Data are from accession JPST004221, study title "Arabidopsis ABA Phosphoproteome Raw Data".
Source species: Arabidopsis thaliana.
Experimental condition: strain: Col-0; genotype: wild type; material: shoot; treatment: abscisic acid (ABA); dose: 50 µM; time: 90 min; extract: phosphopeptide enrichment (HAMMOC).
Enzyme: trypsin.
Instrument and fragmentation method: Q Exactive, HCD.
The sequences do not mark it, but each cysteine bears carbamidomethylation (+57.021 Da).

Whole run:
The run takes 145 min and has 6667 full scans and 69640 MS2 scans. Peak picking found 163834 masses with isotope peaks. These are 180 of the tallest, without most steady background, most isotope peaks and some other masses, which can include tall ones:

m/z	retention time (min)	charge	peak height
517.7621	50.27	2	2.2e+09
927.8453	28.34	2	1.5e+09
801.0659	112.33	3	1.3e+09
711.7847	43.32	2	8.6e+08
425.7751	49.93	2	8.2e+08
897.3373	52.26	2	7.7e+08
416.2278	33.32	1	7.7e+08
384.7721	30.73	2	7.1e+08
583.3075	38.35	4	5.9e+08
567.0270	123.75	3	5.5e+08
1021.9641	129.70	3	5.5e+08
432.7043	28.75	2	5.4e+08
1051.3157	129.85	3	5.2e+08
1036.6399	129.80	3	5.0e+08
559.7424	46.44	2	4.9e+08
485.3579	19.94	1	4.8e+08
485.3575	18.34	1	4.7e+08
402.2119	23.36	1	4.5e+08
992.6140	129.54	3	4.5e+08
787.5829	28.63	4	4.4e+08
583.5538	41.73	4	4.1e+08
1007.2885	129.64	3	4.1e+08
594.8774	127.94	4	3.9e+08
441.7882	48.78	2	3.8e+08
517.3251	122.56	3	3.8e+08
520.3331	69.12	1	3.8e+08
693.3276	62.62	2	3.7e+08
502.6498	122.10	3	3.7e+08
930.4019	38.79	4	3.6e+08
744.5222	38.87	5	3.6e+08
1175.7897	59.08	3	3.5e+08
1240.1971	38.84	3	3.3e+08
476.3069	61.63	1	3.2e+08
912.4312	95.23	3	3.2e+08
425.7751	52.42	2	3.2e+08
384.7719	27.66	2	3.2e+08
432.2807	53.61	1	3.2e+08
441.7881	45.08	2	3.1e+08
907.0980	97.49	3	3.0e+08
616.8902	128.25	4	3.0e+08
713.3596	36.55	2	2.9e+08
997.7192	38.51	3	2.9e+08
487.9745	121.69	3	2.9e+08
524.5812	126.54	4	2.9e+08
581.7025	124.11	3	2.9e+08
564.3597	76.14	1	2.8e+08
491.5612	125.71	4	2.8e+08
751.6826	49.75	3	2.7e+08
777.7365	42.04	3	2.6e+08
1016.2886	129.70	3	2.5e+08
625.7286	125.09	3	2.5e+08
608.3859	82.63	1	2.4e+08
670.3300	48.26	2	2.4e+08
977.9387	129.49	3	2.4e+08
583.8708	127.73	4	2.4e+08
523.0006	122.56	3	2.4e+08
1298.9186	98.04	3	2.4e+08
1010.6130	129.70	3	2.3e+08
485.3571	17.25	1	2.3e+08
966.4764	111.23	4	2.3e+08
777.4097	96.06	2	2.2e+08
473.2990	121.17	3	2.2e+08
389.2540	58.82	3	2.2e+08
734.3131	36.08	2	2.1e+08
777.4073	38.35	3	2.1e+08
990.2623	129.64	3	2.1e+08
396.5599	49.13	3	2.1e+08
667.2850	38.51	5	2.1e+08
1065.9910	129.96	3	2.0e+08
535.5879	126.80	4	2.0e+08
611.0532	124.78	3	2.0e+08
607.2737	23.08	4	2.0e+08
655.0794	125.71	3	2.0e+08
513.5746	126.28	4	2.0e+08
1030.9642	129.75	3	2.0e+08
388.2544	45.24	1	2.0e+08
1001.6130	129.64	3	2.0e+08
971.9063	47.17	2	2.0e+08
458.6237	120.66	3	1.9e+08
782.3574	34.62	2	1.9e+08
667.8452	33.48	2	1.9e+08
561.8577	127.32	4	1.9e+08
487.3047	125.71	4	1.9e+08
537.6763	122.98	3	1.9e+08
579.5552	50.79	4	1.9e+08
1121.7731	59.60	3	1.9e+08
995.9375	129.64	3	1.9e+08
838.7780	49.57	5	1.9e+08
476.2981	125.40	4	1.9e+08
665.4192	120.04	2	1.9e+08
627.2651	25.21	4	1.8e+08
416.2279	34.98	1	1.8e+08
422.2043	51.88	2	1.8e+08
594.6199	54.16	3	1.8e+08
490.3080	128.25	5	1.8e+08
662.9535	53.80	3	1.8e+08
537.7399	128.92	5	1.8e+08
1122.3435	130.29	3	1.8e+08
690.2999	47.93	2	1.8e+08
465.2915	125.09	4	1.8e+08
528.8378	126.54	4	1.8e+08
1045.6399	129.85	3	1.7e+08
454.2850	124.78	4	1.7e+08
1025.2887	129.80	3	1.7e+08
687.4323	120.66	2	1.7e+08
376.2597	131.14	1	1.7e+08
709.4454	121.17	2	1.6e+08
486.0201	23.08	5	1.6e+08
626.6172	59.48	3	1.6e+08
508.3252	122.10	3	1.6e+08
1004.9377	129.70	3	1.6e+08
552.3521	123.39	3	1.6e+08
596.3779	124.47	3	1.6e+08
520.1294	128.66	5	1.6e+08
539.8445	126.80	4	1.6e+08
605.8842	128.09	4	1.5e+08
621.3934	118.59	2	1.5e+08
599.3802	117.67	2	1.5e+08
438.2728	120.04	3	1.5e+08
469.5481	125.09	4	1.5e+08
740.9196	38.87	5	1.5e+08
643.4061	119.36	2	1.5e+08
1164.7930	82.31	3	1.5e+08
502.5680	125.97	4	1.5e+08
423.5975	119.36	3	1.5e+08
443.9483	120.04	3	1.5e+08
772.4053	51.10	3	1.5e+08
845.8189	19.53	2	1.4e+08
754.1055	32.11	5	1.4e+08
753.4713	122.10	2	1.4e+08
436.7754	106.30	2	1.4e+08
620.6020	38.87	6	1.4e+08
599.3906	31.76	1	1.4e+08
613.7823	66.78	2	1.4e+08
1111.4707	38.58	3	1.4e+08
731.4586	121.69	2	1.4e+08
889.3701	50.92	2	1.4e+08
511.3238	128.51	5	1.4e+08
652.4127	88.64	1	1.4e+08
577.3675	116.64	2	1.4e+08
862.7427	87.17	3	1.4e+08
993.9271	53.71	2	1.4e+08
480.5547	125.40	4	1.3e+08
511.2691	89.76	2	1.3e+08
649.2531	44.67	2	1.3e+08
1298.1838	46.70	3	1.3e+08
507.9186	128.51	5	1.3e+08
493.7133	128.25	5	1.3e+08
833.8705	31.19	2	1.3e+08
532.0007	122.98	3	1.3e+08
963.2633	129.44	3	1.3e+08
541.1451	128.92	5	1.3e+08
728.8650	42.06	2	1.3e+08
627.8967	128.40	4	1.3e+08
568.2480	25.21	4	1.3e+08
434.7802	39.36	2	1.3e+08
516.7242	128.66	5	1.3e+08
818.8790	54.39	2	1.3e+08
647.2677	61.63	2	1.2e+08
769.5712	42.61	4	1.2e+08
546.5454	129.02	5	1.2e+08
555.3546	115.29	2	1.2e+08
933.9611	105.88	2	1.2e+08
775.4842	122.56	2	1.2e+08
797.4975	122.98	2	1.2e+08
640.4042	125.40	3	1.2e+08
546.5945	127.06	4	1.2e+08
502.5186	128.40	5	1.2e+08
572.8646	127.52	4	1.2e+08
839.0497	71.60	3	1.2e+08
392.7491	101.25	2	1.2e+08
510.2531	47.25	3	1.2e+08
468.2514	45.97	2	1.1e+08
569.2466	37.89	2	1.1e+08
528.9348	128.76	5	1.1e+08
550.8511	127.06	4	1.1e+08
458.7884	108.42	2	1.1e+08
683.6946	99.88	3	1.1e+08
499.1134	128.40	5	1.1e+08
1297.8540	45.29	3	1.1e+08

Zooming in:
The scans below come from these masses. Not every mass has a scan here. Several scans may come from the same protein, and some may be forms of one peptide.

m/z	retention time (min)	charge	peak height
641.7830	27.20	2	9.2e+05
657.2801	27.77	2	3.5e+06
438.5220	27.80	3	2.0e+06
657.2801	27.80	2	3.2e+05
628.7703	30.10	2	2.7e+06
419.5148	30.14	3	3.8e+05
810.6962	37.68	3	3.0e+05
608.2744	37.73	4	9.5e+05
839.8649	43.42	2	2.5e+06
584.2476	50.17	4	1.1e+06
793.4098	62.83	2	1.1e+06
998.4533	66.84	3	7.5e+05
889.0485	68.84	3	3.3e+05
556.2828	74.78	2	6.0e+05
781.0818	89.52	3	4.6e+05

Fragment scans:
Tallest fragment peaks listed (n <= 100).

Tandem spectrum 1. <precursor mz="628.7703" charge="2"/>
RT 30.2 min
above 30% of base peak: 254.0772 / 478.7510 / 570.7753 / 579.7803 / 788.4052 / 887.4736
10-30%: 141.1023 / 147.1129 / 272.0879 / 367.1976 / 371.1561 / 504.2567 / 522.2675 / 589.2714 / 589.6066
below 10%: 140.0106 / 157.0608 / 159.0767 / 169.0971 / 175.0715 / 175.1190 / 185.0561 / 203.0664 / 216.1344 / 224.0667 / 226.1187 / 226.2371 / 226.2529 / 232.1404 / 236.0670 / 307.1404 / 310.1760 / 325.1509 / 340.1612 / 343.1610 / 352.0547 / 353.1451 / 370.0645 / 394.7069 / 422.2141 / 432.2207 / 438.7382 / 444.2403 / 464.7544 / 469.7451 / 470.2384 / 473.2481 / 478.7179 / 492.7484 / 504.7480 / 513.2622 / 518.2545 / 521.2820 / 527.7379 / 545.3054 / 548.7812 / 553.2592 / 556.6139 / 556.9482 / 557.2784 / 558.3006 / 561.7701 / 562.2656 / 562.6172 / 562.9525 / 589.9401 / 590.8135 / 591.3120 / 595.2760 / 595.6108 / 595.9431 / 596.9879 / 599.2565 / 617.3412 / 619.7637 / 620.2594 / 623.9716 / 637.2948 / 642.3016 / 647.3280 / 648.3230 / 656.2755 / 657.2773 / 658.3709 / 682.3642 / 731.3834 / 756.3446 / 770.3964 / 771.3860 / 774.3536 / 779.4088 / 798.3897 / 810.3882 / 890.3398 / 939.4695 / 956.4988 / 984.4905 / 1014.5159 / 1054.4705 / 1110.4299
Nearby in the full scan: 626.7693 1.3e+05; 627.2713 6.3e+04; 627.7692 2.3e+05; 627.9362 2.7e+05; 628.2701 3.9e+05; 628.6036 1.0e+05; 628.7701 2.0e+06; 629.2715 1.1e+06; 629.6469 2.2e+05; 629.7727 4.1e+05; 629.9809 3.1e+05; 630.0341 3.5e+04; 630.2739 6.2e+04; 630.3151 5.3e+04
Assignment: DSS[+79.9663]VGNLHGYK
Chance of being right: 0.99
Source protein: RAF-like serine/threonine-protein kinase 20 (RAF20, Q9SAJ2)
Labelled peaks:
147.1129: y1
310.1760: y2
367.1976: y3
504.2567: y4
617.3412: y5
731.3834: y6
788.4052: y7
394.7069: y7^2
887.4736: y8
444.2403: y8^2
1054.4705: y9
527.7379: y9^2
203.0664: b2
370.0645: b3
890.3398: b8
1110.4299: b10
771.3860: y7-NH3
956.4988: y9-H3PO4
478.7510: y9-H3PO4^2
522.2675: y10-H3PO4^2
185.0561: b2-H2O
272.0879: b3-H3PO4
352.0547: b3-H2O
371.1561: b4-H3PO4
175.0715: a2
579.7803: parent-H3PO4^2
619.7637: parent-H2O^2
620.2594: parent-NH3^2
422.2141: int. GNLH

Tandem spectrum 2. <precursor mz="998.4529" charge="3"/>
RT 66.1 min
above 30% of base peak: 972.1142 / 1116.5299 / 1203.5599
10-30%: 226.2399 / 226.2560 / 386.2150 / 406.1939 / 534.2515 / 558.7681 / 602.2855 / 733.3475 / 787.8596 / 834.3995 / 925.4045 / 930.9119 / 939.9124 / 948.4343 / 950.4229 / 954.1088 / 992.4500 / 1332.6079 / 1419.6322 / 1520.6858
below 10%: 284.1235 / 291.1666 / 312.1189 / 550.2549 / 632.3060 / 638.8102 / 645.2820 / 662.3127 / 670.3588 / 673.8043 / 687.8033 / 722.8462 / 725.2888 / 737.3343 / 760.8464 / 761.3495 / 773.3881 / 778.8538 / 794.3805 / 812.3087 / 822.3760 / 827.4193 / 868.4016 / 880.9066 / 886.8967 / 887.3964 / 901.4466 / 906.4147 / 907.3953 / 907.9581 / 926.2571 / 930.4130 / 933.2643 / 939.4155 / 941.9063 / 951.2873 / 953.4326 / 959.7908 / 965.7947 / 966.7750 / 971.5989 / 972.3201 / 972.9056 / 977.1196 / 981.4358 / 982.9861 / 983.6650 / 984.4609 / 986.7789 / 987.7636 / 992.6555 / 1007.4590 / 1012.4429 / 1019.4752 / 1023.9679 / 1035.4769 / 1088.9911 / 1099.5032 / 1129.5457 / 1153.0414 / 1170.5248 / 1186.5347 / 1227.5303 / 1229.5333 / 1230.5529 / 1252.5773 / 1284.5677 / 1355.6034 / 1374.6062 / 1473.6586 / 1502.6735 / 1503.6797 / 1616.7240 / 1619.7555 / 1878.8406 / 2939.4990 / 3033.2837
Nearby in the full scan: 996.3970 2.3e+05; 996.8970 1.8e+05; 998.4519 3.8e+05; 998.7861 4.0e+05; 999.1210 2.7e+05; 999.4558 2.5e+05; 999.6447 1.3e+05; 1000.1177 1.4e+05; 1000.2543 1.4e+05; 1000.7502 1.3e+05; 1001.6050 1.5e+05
Assignment: LSKS[+79.9663]DNSLSSQFVTSESPANTAQQDSGK
Chance of being right: 0.55
Other candidates: LS[+79.9663]KSDNSLSSQFVTSESPANTAQQDSGK, probability 0.45
Source protein: RAF-like serine/threonine-protein kinase 20 (RAF20, Q9SAJ2)
Labelled peaks for the first candidate:
291.1666: y3
406.1939: y4
534.2515: y5
662.3127: y6
733.3475: y7
834.3995: y8
948.4343: y9
1019.4752: y10
1116.5299: y11
558.7681: y11^2
1203.5599: y12
602.2855: y12^2
1332.6079: y13
1419.6322: y14
1520.6858: y15
760.8464: y15^2
1619.7555: y16
725.2888: b6
925.4045: b8
1012.4429: b9
1227.5303: b11
1374.6062: b12
687.8033: b12^2
1473.6586: b13
737.3343: b13^2
787.8596: b14^2
939.4155: b17^2
1230.5529: b23^2
645.2820: y6-NH3
1099.5032: y11-NH3
550.2549: y11-NH3^2
1186.5347: y12-NH3
1502.6735: y15-H2O
827.4193: b8-H3PO4
907.3953: b8-H2O
1129.5457: b11-H3PO4
638.8102: b12-H3PO4^2
778.8538: b14-H2O^2
822.3760: b15-H2O^2
886.8967: b16-H2O^2
887.3964: b16-NH3^2
930.9119: b17-NH3^2
965.7947: parent-H3PO4^3
992.4500: parent-H2O^3
761.3495: y15^2 isotope
939.9124: b17^2 isotope
1503.6797: y15-H2O isotope

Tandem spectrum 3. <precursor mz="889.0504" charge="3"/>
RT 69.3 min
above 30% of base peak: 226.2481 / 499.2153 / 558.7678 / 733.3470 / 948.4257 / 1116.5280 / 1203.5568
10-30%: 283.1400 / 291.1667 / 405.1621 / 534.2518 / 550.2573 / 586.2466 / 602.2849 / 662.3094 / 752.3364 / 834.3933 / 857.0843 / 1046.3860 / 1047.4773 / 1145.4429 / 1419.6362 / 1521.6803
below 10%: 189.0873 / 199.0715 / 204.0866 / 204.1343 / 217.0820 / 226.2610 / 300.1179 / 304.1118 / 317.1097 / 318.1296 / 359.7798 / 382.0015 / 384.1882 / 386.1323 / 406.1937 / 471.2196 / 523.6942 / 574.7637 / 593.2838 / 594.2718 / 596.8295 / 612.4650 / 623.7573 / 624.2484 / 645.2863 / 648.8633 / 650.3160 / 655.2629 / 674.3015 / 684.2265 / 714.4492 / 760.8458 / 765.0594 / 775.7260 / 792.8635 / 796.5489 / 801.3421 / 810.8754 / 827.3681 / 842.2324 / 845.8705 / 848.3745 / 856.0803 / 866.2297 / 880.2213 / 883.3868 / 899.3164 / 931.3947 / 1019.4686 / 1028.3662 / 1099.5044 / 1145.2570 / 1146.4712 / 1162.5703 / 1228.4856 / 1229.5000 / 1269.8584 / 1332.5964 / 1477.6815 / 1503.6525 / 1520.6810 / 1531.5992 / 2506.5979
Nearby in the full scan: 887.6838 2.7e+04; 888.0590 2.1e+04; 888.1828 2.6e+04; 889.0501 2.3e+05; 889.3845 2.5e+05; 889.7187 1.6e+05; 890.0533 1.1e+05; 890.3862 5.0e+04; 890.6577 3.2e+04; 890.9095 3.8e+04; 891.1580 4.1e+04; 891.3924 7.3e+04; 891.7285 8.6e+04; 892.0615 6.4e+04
Assignment: SDNS[+79.9663]LSSQFVTSESPANTAQQDSGK
Chance of being right: 0.80
Other candidates: SDNSLS[+79.9663]SQFVTSESPANTAQQDSGK, probability 0.10; S[+79.9663]DNSLSSQFVTSESPANTAQQDSGK, probability 0.05
Source protein: RAF-like serine/threonine-protein kinase 20 (RAF20, Q9SAJ2)
Labelled peaks for the first candidate:
204.1343: y2
291.1667: y3
406.1937: y4
534.2518: y5
662.3094: y6
733.3470: y7
834.3933: y8
1019.4686: y10
1116.5280: y11
558.7678: y11^2
1203.5568: y12
602.2849: y12^2
1332.5964: y13
1419.6362: y14
1520.6810: y15
760.8458: y15^2
317.1097: b3
684.2265: b6
899.3164: b8
1046.3860: b9
1145.4429: b10
645.2863: y6-NH3
1099.5044: y11-NH3
550.2573: y11-NH3^2
593.2838: y12-H2O^2
1503.6525: y15-NH3
752.3364: y15-NH3^2
386.1323: b4-H3PO4
499.2153: b5-H3PO4
586.2466: b6-H3PO4
801.3421: b8-H3PO4
1028.3662: b9-H2O
1047.4773: b10-H3PO4
1228.4856: b11-H2O
1531.5992: b14-H2O
189.0873: int. TS
199.0715: int. SE-H2O
217.0820: int. SE
283.1400: int. PAN
300.1179: int. TSE-H2O
304.1118: int. SES
318.1296: int. TSE
384.1882: int. PANT
405.1621: int. TSES
1521.6803: y15 isotope

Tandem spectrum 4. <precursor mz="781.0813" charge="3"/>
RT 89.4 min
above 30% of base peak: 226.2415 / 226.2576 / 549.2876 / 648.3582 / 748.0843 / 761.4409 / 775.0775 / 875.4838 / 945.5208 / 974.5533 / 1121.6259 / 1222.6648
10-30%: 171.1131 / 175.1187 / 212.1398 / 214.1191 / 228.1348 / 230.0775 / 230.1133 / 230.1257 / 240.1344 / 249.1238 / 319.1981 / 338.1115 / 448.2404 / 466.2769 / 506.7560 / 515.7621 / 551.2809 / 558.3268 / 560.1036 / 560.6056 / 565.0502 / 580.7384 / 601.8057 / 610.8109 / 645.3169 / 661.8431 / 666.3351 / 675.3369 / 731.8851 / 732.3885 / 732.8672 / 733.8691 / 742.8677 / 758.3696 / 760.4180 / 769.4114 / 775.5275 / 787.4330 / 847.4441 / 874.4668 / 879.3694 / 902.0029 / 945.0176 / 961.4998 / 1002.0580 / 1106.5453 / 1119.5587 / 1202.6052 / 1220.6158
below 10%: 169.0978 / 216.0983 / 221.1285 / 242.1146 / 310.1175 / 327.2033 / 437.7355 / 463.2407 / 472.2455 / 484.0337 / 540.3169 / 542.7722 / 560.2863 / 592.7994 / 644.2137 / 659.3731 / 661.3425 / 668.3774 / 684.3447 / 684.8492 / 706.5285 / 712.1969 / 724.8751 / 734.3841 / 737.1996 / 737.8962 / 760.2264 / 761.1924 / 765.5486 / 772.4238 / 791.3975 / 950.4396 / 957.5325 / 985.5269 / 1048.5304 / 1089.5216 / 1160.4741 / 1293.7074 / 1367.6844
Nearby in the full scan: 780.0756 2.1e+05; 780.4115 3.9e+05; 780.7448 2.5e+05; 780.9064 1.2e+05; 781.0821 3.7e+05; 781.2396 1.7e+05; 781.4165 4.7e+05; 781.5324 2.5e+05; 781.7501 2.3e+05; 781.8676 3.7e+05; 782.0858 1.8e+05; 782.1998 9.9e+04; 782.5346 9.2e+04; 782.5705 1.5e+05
Assignment: KSQTITQSSSATFVNLVTETAK
Chance of being right: 0.99
Source protein: BSD domain-containing protein (At1g26300, A0A5S9W0M2)
Labelled peaks:
319.1981: y3
448.2404: y4
549.2876: y5
648.3582: y6
761.4409: y7
875.4838: y8
974.5533: y9
1121.6259: y10
1222.6648: y11
1293.7074: y12
734.3841: y14^2
558.3268: b5
659.3731: b6
787.4330: b7
874.4668: b8
437.7355: b8^2
961.4998: b9
1048.5304: b10
1119.5587: b11
560.2863: b11^2
1220.6158: b12
610.8109: b12^2
1367.6844: b13
684.3447: b13^2
847.4441: b16^2
957.5325: y9-NH3
214.1191: b4-H2O^2
540.3169: b5-H2O
472.2455: b9-H2O^2
515.7621: b10-H2O^2
551.2809: b11-H2O^2
1202.6052: b12-H2O
601.8057: b12-H2O^2
675.3369: b13-H2O^2
724.8751: b14-H2O^2
775.0775: parent-H2O^3
216.0983: int. SQ
221.1285: int. TF-CO
228.1348: int. NL
230.1133: int. QT
249.1238: int. TF
327.2033: int. VNL
684.8492: b13^2 isotope

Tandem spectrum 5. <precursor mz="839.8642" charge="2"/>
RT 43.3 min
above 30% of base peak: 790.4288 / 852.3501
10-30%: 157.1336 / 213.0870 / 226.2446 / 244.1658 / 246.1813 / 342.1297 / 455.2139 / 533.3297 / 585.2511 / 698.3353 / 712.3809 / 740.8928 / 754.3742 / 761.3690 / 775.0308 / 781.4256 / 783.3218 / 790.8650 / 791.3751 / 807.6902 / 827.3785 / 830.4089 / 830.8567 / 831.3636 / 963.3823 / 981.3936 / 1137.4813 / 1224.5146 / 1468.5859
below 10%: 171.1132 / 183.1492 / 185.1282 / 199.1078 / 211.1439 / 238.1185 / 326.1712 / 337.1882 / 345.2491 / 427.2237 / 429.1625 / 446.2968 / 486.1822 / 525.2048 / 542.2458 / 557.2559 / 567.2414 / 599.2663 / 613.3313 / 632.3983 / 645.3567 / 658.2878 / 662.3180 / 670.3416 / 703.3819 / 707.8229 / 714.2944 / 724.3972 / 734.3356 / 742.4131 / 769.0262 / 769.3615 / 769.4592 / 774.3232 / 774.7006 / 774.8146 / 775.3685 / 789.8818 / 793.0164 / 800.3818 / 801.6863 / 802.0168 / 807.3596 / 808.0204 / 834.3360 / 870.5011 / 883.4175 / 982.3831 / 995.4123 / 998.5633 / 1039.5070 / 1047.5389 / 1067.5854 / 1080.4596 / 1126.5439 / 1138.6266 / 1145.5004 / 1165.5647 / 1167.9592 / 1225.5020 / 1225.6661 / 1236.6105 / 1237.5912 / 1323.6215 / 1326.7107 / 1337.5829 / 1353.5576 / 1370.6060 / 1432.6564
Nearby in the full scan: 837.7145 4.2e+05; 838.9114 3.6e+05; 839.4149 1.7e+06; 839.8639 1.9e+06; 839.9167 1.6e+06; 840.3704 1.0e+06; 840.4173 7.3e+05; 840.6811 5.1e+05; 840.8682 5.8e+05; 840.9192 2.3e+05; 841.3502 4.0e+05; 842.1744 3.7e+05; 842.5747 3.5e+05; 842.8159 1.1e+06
Assignment: LPDESGVEPTENS[+79.9663]PK
Chance of being right: 0.99
Source protein: SIT4 phosphatase-associated family protein (At1g30470, F4I6B2)
Labelled peaks:
244.1658: y2
525.2048: y4
852.3501: y7
981.3936: y8
1080.4596: y9
1137.4813: y10
1224.5146: y11
1353.5576: y12
1468.5859: y13
783.3218: y14^2
211.1439: b2
326.1712: b3
455.2139: b4
542.2458: b5
599.2663: b6
698.3353: b7
827.3785: b8
754.3742: y7-H3PO4
834.3360: y7-H2O
883.4175: y8-H3PO4
963.3823: y8-H2O
1039.5070: y10-H3PO4
1126.5439: y11-H3PO4
1370.6060: y13-H3PO4
734.3356: y14-H3PO4^2
774.3232: y14-H2O^2
774.8146: y14-NH3^2
1337.5829: b13-H3PO4
183.1492: a2
670.3416: a7
830.8567: parent-H2O^2
342.1297: int. PDE
429.1625: int. PDES
486.1822: int. PDESG
585.2511: int. PDESGV
831.3636: parent-H2O^2 isotope

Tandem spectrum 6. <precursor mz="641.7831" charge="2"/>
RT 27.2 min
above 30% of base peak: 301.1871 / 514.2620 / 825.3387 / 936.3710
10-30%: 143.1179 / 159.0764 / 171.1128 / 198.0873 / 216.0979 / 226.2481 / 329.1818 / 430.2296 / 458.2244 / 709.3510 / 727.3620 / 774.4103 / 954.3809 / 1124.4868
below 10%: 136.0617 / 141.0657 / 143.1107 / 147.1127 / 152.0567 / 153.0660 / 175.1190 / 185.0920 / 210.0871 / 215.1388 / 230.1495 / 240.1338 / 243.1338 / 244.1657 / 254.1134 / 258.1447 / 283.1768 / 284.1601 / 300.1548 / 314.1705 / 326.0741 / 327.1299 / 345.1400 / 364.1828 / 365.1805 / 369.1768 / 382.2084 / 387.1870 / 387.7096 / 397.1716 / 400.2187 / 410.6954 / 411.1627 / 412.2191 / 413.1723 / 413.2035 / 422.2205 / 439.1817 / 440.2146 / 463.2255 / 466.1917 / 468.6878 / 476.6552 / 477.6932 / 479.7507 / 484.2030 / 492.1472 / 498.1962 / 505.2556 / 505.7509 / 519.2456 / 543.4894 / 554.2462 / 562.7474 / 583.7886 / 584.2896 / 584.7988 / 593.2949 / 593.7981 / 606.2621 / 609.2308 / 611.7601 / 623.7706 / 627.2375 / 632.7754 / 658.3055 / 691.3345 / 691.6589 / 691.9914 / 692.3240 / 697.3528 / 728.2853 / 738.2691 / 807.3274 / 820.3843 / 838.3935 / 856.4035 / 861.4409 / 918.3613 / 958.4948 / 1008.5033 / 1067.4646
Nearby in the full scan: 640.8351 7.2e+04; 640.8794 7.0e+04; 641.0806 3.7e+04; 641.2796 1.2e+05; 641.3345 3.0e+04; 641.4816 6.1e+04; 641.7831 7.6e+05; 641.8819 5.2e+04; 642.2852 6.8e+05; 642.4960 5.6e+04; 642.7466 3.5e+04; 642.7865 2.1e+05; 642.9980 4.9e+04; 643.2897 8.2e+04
Assignment: ASGIEPTESS[+79.9663]PK
Chance of being right: 0.95
Source protein: SIT4 phosphatase-associated family protein (At1g30470, F4I6B2)
Labelled peaks:
147.1127: y1
244.1657: y2
411.1627: y3
498.1962: y4
627.2375: y5
728.2853: y6
825.3387: y7
413.1723: y7^2
954.3809: y8
477.6932: y8^2
1067.4646: y9
1124.4868: y10
562.7474: y10^2
606.2621: y11^2
159.0764: b2
216.0979: b3
329.1818: b4
458.2244: b5
400.2187: y4-H3PO4
609.2308: y5-H2O
727.3620: y7-H3PO4
807.3274: y7-H2O
364.1828: y7-H3PO4^2
856.4035: y8-H3PO4
936.3710: y8-H2O
468.6878: y8-H2O^2
141.0657: b2-H2O
198.0873: b3-H2O
440.2146: b5-H2O
301.1871: a4
430.2296: a5
632.7754: parent-H2O^2
143.1179: int. GI-CO
171.1128: int. GI
215.1388: int. IE-CO
240.1338: int. SGI-H2O
243.1338: int. IE
258.1447: int. SGI
300.1548: int. GIE
387.1870: int. SGIE

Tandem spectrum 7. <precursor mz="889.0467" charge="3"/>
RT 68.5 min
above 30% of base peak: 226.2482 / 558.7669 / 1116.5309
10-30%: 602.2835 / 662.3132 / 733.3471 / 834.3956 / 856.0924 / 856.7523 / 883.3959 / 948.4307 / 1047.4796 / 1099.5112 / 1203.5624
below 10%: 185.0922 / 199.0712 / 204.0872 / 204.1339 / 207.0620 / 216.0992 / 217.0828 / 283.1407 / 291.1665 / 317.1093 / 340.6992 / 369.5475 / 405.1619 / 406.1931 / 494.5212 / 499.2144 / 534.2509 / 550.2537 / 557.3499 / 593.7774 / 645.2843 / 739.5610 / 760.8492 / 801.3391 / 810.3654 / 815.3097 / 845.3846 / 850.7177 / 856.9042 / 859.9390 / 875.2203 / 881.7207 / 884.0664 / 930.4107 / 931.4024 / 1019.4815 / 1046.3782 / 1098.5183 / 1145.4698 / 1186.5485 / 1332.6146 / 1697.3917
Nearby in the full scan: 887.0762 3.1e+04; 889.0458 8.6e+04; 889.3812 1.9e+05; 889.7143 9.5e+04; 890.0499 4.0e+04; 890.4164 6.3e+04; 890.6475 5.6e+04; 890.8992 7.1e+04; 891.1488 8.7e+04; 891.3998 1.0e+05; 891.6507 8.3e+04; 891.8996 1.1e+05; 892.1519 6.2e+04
Assignment: SDNS[+79.9663]LSSQFVTSESPANTAQQDSGK
Chance of being right: 0.55
Other candidates: SDNSLSS[+79.9663]QFVTSESPANTAQQDSGK, probability 0.20; SDNSLS[+79.9663]SQFVTSESPANTAQQDSGK, probability 0.20
Source protein: RAF-like serine/threonine-protein kinase 20 (RAF20, Q9SAJ2)
Labelled peaks for the first candidate:
204.1339: y2
291.1665: y3
406.1931: y4
534.2509: y5
662.3132: y6
733.3471: y7
834.3956: y8
948.4307: y9
1019.4815: y10
1116.5309: y11
558.7669: y11^2
1203.5624: y12
602.2835: y12^2
1332.6146: y13
760.8492: y15^2
317.1093: b3
1046.3782: b9
645.2843: y6-NH3
931.4024: y9-NH3
1098.5183: y11-H2O
1099.5112: y11-NH3
550.2537: y11-NH3^2
1186.5485: y12-NH3
593.7774: y12-NH3^2
499.2144: b5-H3PO4
801.3391: b8-H3PO4
1047.4796: b10-H3PO4
185.0922: int. SP
199.0712: int. SE-H2O
216.0992: int. SQ
217.0828: int. SE
283.1407: int. PAN
405.1619: int. TSES

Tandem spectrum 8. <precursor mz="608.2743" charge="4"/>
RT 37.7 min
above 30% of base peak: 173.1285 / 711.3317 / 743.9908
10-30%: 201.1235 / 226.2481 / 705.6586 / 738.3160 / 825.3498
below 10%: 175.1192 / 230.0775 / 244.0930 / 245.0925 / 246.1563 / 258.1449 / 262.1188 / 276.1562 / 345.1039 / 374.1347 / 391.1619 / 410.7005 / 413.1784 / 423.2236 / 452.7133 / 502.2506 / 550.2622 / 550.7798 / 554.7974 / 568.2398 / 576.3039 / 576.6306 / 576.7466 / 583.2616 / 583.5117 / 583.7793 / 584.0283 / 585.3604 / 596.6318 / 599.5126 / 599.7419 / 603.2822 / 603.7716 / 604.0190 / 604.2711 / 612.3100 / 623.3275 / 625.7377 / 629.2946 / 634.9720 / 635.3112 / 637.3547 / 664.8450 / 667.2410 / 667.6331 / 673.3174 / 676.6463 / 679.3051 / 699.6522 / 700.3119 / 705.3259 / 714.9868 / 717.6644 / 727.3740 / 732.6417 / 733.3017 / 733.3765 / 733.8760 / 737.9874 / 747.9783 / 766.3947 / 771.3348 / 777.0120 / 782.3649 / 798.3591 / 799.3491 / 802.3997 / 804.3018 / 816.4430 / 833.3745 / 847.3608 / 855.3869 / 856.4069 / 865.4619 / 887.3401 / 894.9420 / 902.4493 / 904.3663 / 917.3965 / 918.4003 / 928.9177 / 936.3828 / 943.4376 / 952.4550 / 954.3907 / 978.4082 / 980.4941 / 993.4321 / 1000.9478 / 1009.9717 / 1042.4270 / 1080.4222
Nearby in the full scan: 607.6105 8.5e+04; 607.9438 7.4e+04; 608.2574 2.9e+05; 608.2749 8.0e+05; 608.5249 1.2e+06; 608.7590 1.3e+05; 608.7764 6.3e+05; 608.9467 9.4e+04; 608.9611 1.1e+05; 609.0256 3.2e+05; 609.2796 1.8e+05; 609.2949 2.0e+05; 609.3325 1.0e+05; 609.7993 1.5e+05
Assignment: TVNDDANHHT[+79.9663]HKDVETIFEK
Chance of being right: 0.99
Source protein: RAF-like serine/threonine-protein kinase 20 (RAF20, Q9SAJ2)
Labelled peaks:
276.1562: y2
423.2236: y3
637.3547: y5
766.3947: y6
865.4619: y7
980.4941: y8
554.7974: y9^2
623.3275: y10^2
782.3649: y12^2
943.4376: y15^2
629.2946: y15^3
1000.9478: y16^2
667.6331: y16^3
743.9908: y18^3
777.0120: y19^3
201.1235: b2
258.1449: y2-H2O
664.8450: y11-H3PO4^2
705.3259: y11-NH3^2
733.3765: y12-H3PO4^2
173.1285: a2
583.7793: parent-H3PO4^4
603.7716: parent-H2O^4
604.0190: parent-NH3^4
230.0775: int. ND
345.1039: int. NDD
584.0283: parent-H3PO4^4 isotope
604.2711: parent-NH3^4 isotope
733.8760: y12-H3PO4^2 isotope

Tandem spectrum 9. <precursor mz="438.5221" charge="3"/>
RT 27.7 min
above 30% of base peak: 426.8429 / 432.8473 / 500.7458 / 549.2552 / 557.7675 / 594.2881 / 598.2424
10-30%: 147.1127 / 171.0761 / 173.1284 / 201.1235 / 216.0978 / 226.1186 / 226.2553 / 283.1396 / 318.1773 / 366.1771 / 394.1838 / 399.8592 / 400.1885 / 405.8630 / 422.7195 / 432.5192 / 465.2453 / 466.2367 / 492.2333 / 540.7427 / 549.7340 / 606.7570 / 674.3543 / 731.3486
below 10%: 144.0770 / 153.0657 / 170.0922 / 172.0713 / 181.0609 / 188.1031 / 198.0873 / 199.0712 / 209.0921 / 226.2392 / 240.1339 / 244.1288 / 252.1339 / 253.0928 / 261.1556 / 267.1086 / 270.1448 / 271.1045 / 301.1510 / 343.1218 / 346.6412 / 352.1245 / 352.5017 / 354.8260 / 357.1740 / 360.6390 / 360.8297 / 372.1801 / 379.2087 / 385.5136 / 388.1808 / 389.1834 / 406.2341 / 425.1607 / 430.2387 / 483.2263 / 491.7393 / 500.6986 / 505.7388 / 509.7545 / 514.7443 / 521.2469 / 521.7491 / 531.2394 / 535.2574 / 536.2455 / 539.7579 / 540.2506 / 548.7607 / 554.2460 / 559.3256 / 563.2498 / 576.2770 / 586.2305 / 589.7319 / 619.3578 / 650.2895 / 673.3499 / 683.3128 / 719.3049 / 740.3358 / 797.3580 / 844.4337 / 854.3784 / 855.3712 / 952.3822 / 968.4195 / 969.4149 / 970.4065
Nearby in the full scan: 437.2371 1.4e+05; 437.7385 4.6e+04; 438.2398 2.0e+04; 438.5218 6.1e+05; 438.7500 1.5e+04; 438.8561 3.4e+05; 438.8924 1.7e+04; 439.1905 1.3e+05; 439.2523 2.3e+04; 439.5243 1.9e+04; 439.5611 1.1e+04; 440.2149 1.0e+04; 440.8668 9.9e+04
Assignment: TNS[+79.9663]SLHEFGNK
Chance of being right: 0.85
Other candidates: TNSS[+79.9663]LHEFGNK, probability 0.15
Source protein: RAF-like serine/threonine-protein kinase 20 (RAF20, Q9SAJ2)
Labelled peaks for the first candidate:
147.1127: y1
261.1556: y2
318.1773: y3
465.2453: y4
594.2881: y5
731.3486: y6
366.1771: y6^2
844.4337: y7
422.7195: y7^2
466.2367: y8^2
549.7340: y9^2
606.7570: y10^2
216.0978: b2
360.6390: b6^2
425.1607: b7^2
244.1288: y2-NH3
301.1510: y3-NH3
576.2770: y5-H2O
357.1740: y6-H2O^2
500.7458: y9-H3PO4^2
557.7675: y10-H3PO4^2
598.2424: y10-NH3^2
198.0873: b2-H2O
199.0712: b2-NH3
352.1245: b6-NH3^2
188.1031: a2
405.8630: parent-H3PO4^3
432.5192: parent-H2O^3
432.8473: parent-NH3^3
144.0770: int. GN-CO
172.0713: int. GN
173.1284: int. SL-CO
201.1235: int. SL
267.1086: int. HE

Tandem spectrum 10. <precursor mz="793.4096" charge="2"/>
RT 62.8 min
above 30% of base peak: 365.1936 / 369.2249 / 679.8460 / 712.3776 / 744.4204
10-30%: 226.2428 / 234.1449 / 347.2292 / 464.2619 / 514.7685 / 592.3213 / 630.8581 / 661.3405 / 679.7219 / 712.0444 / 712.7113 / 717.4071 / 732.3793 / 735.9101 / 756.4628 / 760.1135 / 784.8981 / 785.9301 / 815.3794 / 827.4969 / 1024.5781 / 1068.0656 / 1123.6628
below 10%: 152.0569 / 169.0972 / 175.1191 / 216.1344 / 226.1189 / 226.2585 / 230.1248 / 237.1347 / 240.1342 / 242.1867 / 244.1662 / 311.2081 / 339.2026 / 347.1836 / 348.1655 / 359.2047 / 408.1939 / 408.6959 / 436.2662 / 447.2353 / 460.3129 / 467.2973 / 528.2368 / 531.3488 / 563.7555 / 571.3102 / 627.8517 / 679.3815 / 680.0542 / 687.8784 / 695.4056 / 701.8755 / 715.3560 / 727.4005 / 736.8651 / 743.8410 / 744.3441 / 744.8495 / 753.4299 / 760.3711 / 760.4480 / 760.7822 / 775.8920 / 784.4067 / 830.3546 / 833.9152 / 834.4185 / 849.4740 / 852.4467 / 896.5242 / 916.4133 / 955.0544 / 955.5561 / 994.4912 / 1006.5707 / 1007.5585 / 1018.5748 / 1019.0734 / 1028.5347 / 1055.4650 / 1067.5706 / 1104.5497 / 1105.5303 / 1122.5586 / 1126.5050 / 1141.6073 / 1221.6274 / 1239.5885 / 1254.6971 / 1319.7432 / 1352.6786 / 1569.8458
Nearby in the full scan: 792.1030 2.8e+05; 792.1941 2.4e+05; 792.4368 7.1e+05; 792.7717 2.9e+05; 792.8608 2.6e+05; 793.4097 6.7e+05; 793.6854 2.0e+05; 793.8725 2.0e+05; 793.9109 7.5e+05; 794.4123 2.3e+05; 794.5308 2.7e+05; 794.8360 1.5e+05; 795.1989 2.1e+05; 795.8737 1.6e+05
Assignment: LNHVQS[+79.9663]APQALLSK
Chance of being right: 0.99
Source protein: RAF-like serine/threonine-protein kinase 20 (RAF20, Q9SAJ2)
Labelled peaks:
234.1449: y2
347.2292: y3
460.3129: y4
531.3488: y5
756.4628: y7
827.4969: y8
994.4912: y9
1122.5586: y10
1221.6274: y11
679.8460: y12^2
736.8651: y13^2
365.1936: b3
464.2619: b4
592.3213: b5
830.3546: b7
1055.4650: b9
528.2368: b9^2
1126.5050: b10
563.7555: b10^2
1239.5885: b11
1352.6786: b12
216.1344: y2-H2O
896.5242: y9-H3PO4
1024.5781: y10-H3PO4
1104.5497: y10-H2O
1105.5303: y10-NH3
630.8581: y12-H3PO4^2
687.8784: y13-H3PO4^2
347.1836: b3-H2O
348.1655: b3-NH3
447.2353: b4-NH3
661.3405: b6-H3PO4
732.3793: b7-H3PO4
1028.5347: b10-H3PO4
514.7685: b10-H3PO4^2
1141.6073: b11-H3PO4
571.3102: b11-H3PO4^2
1254.6971: b12-H3PO4
627.8517: b12-H3PO4^2
436.2662: a4
744.4204: parent-H3PO4^2
784.4067: parent-H2O^2
784.8981: parent-NH3^2
169.0972: int. AP
226.1189: int. PQ
237.1347: int. HV

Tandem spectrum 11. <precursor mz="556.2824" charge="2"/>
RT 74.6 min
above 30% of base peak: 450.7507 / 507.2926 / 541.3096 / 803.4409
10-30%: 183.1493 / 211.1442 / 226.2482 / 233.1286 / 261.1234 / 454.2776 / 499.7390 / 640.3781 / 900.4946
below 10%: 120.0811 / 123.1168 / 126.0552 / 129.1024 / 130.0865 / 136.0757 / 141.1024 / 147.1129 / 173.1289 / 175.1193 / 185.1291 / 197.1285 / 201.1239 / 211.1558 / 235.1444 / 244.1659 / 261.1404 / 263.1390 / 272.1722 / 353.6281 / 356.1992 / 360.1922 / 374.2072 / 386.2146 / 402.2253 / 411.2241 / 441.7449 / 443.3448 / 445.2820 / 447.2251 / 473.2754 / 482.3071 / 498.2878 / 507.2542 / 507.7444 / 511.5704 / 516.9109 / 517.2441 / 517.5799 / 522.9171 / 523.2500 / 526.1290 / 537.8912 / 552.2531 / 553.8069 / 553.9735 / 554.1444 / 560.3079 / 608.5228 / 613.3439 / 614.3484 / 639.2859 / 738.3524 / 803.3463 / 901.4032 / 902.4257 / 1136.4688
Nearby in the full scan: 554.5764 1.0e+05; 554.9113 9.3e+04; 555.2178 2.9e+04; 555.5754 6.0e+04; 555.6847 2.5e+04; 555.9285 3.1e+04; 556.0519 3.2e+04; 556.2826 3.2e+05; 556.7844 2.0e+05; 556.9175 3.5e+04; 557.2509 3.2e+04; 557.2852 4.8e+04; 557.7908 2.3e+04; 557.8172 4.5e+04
Assignment: LPYVSPLS[+79.9663]R
Chance of being right: 0.99
Source protein: RAF-like serine/threonine-protein kinase 20 (RAF20, Q9SAJ2)
Labelled peaks:
175.1193: y1
552.2531: y4
639.2859: y5
738.3524: y6
499.7390: y8^2
211.1442: b2
374.2072: b3
473.2754: b4
560.3079: b5
454.2776: y4-H3PO4
541.3096: y5-H3PO4
640.3781: y6-H3PO4
803.4409: y7-H3PO4
402.2253: y7-H3PO4^2
900.4946: y8-H3PO4
450.7507: y8-H3PO4^2
356.1992: b3-H2O
183.1493: a2
445.2820: a4
507.2926: parent-H3PO4^2
233.1286: int. PY-CO
235.1444: int. YV-CO
261.1234: int. PY
263.1390: int. YV
360.1922: int. PYV
447.2251: int. PYVS
136.0757: imm. Y

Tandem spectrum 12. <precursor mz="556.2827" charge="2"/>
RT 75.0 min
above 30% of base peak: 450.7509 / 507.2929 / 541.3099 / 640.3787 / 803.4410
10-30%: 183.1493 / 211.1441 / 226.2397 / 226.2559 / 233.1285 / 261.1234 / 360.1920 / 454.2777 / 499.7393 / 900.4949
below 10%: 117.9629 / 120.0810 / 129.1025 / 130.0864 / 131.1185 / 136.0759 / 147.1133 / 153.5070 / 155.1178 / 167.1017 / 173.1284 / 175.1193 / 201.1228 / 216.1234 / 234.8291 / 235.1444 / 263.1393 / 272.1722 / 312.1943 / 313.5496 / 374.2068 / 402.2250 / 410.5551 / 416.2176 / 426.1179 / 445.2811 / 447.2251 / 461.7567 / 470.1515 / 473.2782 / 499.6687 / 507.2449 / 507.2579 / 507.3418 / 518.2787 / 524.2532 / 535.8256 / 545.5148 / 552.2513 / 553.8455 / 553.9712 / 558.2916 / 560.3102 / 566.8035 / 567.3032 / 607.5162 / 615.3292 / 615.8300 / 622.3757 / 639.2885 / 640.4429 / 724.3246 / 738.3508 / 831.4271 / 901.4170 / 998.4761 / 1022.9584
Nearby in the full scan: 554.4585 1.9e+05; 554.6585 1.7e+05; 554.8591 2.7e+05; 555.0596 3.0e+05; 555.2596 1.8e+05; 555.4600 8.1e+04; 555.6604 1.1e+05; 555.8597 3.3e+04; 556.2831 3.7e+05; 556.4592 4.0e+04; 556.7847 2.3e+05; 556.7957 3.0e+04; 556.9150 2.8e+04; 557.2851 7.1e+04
Same precursor as scan 11 and at about the same time. Shared peaks include scan 11's b3, b4, b5, y1, y4, y5, y6 and y8^2.
Assignment: LPYVSPLS[+79.9663]R
Chance of being right: 0.99
Source protein: RAF-like serine/threonine-protein kinase 20 (RAF20, Q9SAJ2)
Labelled peaks:
175.1193: y1
552.2513: y4
639.2885: y5
738.3508: y6
901.4170: y7
998.4761: y8
499.7393: y8^2
211.1441: b2
374.2068: b3
473.2782: b4
560.3102: b5
454.2777: y4-H3PO4
541.3099: y5-H3PO4
640.3787: y6-H3PO4
803.4410: y7-H3PO4
402.2250: y7-H3PO4^2
900.4949: y8-H3PO4
450.7509: y8-H3PO4^2
183.1493: a2
445.2811: a4
507.2929: parent-H3PO4^2
233.1285: int. PY-CO
235.1444: int. YV-CO
261.1234: int. PY
263.1393: int. YV
360.1920: int. PYV
447.2251: int. PYVS
136.0759: imm. Y

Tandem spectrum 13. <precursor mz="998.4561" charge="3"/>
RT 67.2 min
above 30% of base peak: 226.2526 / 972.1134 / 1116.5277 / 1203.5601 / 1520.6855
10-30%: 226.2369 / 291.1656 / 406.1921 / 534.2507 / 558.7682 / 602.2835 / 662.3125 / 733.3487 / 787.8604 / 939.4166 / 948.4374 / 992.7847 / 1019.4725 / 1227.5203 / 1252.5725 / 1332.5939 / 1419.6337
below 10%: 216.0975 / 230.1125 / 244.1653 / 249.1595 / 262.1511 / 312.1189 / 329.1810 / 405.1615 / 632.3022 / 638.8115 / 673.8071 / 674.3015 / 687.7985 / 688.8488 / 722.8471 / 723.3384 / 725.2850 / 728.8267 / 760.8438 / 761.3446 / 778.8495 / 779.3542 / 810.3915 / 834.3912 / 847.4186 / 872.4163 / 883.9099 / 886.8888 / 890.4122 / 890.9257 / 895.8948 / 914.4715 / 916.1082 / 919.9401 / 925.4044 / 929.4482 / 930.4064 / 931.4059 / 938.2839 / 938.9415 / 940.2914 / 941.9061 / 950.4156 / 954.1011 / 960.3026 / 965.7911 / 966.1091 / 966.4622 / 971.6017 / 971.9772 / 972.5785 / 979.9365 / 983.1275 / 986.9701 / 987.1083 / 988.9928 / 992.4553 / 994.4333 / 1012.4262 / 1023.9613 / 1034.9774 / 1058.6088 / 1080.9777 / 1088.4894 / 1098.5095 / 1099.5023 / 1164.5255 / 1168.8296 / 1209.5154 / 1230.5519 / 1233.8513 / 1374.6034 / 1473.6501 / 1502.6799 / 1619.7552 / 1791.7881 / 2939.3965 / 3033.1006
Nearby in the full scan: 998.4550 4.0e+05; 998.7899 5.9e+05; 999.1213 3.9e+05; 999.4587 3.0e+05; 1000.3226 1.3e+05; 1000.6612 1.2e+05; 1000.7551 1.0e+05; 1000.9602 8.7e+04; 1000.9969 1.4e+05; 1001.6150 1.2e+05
Assignment: LSKS[+79.9663]DNSLSSQFVTSESPANTAQQDSGK
Chance of being right: 0.50
Other candidates: LS[+79.9663]KSDNSLSSQFVTSESPANTAQQDSGK, probability 0.45
Source protein: RAF-like serine/threonine-protein kinase 20 (RAF20, Q9SAJ2)
Labelled peaks for the first candidate:
291.1656: y3
406.1921: y4
534.2507: y5
662.3125: y6
733.3487: y7
834.3912: y8
948.4374: y9
1019.4725: y10
1116.5277: y11
558.7682: y11^2
1203.5601: y12
602.2835: y12^2
1332.5939: y13
1419.6337: y14
1520.6855: y15
760.8438: y15^2
1619.7552: y16
883.9099: y17^2
1034.9774: y20^2
725.2850: b6
925.4044: b8
1012.4262: b9
1227.5203: b11
1374.6034: b12
687.7985: b12^2
1473.6501: b13
787.8604: b14^2
895.8948: b16^2
939.4166: b17^2
1230.5519: b23^2
931.4059: y9-NH3
1098.5095: y11-H2O
1099.5023: y11-NH3
1502.6799: y15-H2O
994.4333: b9-H2O
1209.5154: b11-H2O
638.8115: b12-H3PO4^2
728.8267: b13-NH3^2
778.8495: b14-H2O^2
779.3542: b14-NH3^2
886.8888: b16-H2O^2
890.4122: b17-H3PO4^2
930.4064: b17-H2O^2
938.9415: b18-H3PO4^2
965.7911: parent-H3PO4^3
992.4553: parent-H2O^3
992.7847: parent-NH3^3
216.0975: int. SQ
405.1615: int. TSES
761.3446: y15^2 isotope

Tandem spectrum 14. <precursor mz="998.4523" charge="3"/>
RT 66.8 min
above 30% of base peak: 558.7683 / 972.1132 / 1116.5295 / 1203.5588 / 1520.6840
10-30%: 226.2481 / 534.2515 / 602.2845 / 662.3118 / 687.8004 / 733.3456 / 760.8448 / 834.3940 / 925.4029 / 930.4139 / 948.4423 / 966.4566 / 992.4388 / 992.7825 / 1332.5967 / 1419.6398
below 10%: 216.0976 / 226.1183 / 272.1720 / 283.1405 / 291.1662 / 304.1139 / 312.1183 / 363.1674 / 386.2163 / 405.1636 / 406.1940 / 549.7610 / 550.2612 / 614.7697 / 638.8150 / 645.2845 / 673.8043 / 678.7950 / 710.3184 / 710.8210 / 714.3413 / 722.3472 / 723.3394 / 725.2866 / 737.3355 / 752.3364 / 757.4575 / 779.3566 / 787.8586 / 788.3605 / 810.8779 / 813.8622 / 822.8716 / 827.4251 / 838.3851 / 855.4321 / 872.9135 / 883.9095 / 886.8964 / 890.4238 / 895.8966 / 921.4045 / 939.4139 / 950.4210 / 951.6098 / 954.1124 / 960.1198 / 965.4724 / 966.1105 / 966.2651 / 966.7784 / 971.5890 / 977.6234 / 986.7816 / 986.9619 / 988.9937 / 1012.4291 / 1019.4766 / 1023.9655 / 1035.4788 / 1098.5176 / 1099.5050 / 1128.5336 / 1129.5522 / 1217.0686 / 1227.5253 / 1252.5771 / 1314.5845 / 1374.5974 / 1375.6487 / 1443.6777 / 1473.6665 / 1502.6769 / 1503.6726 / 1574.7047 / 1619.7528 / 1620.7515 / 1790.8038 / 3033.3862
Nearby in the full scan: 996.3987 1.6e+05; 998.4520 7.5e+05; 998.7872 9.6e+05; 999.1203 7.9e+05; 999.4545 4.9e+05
Assignment: LSKS[+79.9663]DNSLSSQFVTSESPANTAQQDSGK
Chance of being right: 0.50
Other candidates: LS[+79.9663]KSDNSLSSQFVTSESPANTAQQDSGK, probability 0.45
Source protein: RAF-like serine/threonine-protein kinase 20 (RAF20, Q9SAJ2)
Labelled peaks for the first candidate:
291.1662: y3
406.1940: y4
534.2515: y5
662.3118: y6
733.3456: y7
834.3940: y8
948.4423: y9
1019.4766: y10
1116.5295: y11
558.7683: y11^2
1203.5588: y12
602.2845: y12^2
1332.5967: y13
1419.6398: y14
710.3184: y14^2
1520.6840: y15
760.8448: y15^2
1619.7528: y16
883.9095: y17^2
725.2866: b6
925.4029: b8
1012.4291: b9
1227.5253: b11
1374.5974: b12
687.8004: b12^2
1473.6665: b13
737.3355: b13^2
1574.7047: b14
787.8586: b14^2
895.8966: b16^2
939.4139: b17^2
645.2845: y6-NH3
1098.5176: y11-H2O
1099.5050: y11-NH3
549.7610: y11-H2O^2
1314.5845: y13-H2O
1502.6769: y15-H2O
752.3364: y15-NH3^2
714.3413: b7-H3PO4
827.4251: b8-H3PO4
1129.5522: b11-H3PO4
638.8150: b12-H3PO4^2
678.7950: b12-H2O^2
886.8964: b16-H2O^2
890.4238: b17-H3PO4^2
992.4388: parent-H2O^3
992.7825: parent-NH3^3
216.0976: int. SQ
283.1405: int. PAN
304.1139: int. SES
363.1674: int. SQF
405.1636: int. TSES
550.2612: y11-H2O^2 isotope
710.8210: y14^2 isotope
788.3605: b14^2 isotope
1620.7515: y16 isotope

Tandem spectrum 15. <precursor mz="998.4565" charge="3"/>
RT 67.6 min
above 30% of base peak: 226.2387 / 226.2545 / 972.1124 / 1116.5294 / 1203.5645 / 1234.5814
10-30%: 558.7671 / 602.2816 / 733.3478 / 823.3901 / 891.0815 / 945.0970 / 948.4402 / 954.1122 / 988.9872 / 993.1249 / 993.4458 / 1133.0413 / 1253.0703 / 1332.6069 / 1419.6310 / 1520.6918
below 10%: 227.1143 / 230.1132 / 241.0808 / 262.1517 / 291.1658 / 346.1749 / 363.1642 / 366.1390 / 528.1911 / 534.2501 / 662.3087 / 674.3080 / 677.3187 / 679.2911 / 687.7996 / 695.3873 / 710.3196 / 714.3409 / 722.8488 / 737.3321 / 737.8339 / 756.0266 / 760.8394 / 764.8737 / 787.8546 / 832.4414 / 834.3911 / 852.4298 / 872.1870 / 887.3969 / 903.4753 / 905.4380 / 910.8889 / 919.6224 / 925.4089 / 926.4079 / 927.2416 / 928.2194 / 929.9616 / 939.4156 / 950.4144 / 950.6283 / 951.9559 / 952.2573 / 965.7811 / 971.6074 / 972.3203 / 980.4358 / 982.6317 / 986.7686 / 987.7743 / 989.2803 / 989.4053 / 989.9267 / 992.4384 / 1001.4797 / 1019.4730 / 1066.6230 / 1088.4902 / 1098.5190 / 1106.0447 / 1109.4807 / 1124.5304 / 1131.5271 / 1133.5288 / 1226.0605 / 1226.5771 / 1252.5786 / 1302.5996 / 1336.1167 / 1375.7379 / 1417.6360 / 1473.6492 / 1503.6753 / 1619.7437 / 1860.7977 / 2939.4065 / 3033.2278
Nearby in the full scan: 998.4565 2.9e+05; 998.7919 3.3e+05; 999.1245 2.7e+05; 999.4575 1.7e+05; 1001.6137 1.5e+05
Assignment: LSKS[+79.9663]DNSLSSQFVTSESPANTAQQDSGK
Chance of being right: 0.40
Other candidates: LS[+79.9663]KSDNSLSSQFVTSESPANTAQQDSGK, probability 0.30; LSKSDNS[+79.9663]LSSQFVTSESPANTAQQDSGK, probability 0.20
Source protein: RAF-like serine/threonine-protein kinase 20 (RAF20, Q9SAJ2)
Labelled peaks for the first candidate:
291.1658: y3
534.2501: y5
662.3087: y6
733.3478: y7
834.3911: y8
948.4402: y9
1019.4730: y10
1116.5294: y11
558.7671: y11^2
1203.5645: y12
602.2816: y12^2
1332.6069: y13
1419.6310: y14
710.3196: y14^2
1520.6918: y15
760.8394: y15^2
1619.7437: y16
925.4089: b8
687.7996: b12^2
1473.6492: b13
737.3321: b13^2
787.8546: b14^2
939.4156: b17^2
1098.5190: y11-H2O
1503.6753: y15-NH3
714.3409: b7-H3PO4
1001.4797: b10-H3PO4
679.2911: b12-NH3^2
1860.7977: b17-NH3
965.7811: parent-H3PO4^3
992.4384: parent-H2O^3
363.1642: int. SQF
737.8339: b13^2 isotope

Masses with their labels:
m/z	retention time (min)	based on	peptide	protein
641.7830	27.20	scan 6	ASGIEPTESS[+79.9663]PK	SIT4 phosphatase-associated family protein (F4I6B2)
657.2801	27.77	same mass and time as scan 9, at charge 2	TNS[+79.9663]SLHEFGNK (site uncertain)	RAF20
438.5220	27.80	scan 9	TNS[+79.9663]SLHEFGNK (site uncertain)	RAF20
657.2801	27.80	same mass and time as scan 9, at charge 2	TNS[+79.9663]SLHEFGNK (site uncertain)	RAF20
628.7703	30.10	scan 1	DSS[+79.9663]VGNLHGYK	RAF20
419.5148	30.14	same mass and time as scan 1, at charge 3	DSS[+79.9663]VGNLHGYK	RAF20
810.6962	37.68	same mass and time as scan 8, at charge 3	TVNDDANHHT[+79.9663]HKDVETIFEK	RAF20
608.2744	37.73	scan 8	TVNDDANHHT[+79.9663]HKDVETIFEK	RAF20
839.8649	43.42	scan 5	LPDESGVEPTENS[+79.9663]PK	SIT4 phosphatase-associated family protein (F4I6B2)
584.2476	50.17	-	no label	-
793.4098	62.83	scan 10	LNHVQS[+79.9663]APQALLSK	RAF20
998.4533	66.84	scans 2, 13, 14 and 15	LSKS[+79.9663]DNSLSSQFVTSESPANTAQQDSGK (site uncertain)	RAF20
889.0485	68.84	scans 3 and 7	SDNS[+79.9663]LSSQFVTSESPANTAQQDSGK (site uncertain)	RAF20
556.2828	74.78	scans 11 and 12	LPYVSPLS[+79.9663]R	RAF20
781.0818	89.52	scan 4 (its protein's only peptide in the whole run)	KSQTITQSSSATFVNLVTETAK	BSD domain-containing protein (A0A5S9W0M2) (rests on one peptide)

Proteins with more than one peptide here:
- Scans 1, 2, 3, 7, 8, 9, 10, 11, 12, 13, 14 and 15: 7 peptides of RAF-like serine/threonine-protein kinase 20 (RAF20, Q9SAJ2). These scans cover residues 128-163, 652-679, 691-710 and 860-868 of its 1248 residues.
- Scans 5 and 6: 2 peptides of SIT4 phosphatase-associated family protein (At1g30470, F4I6B2). These scans cover residues 727-753 of its 811 residues.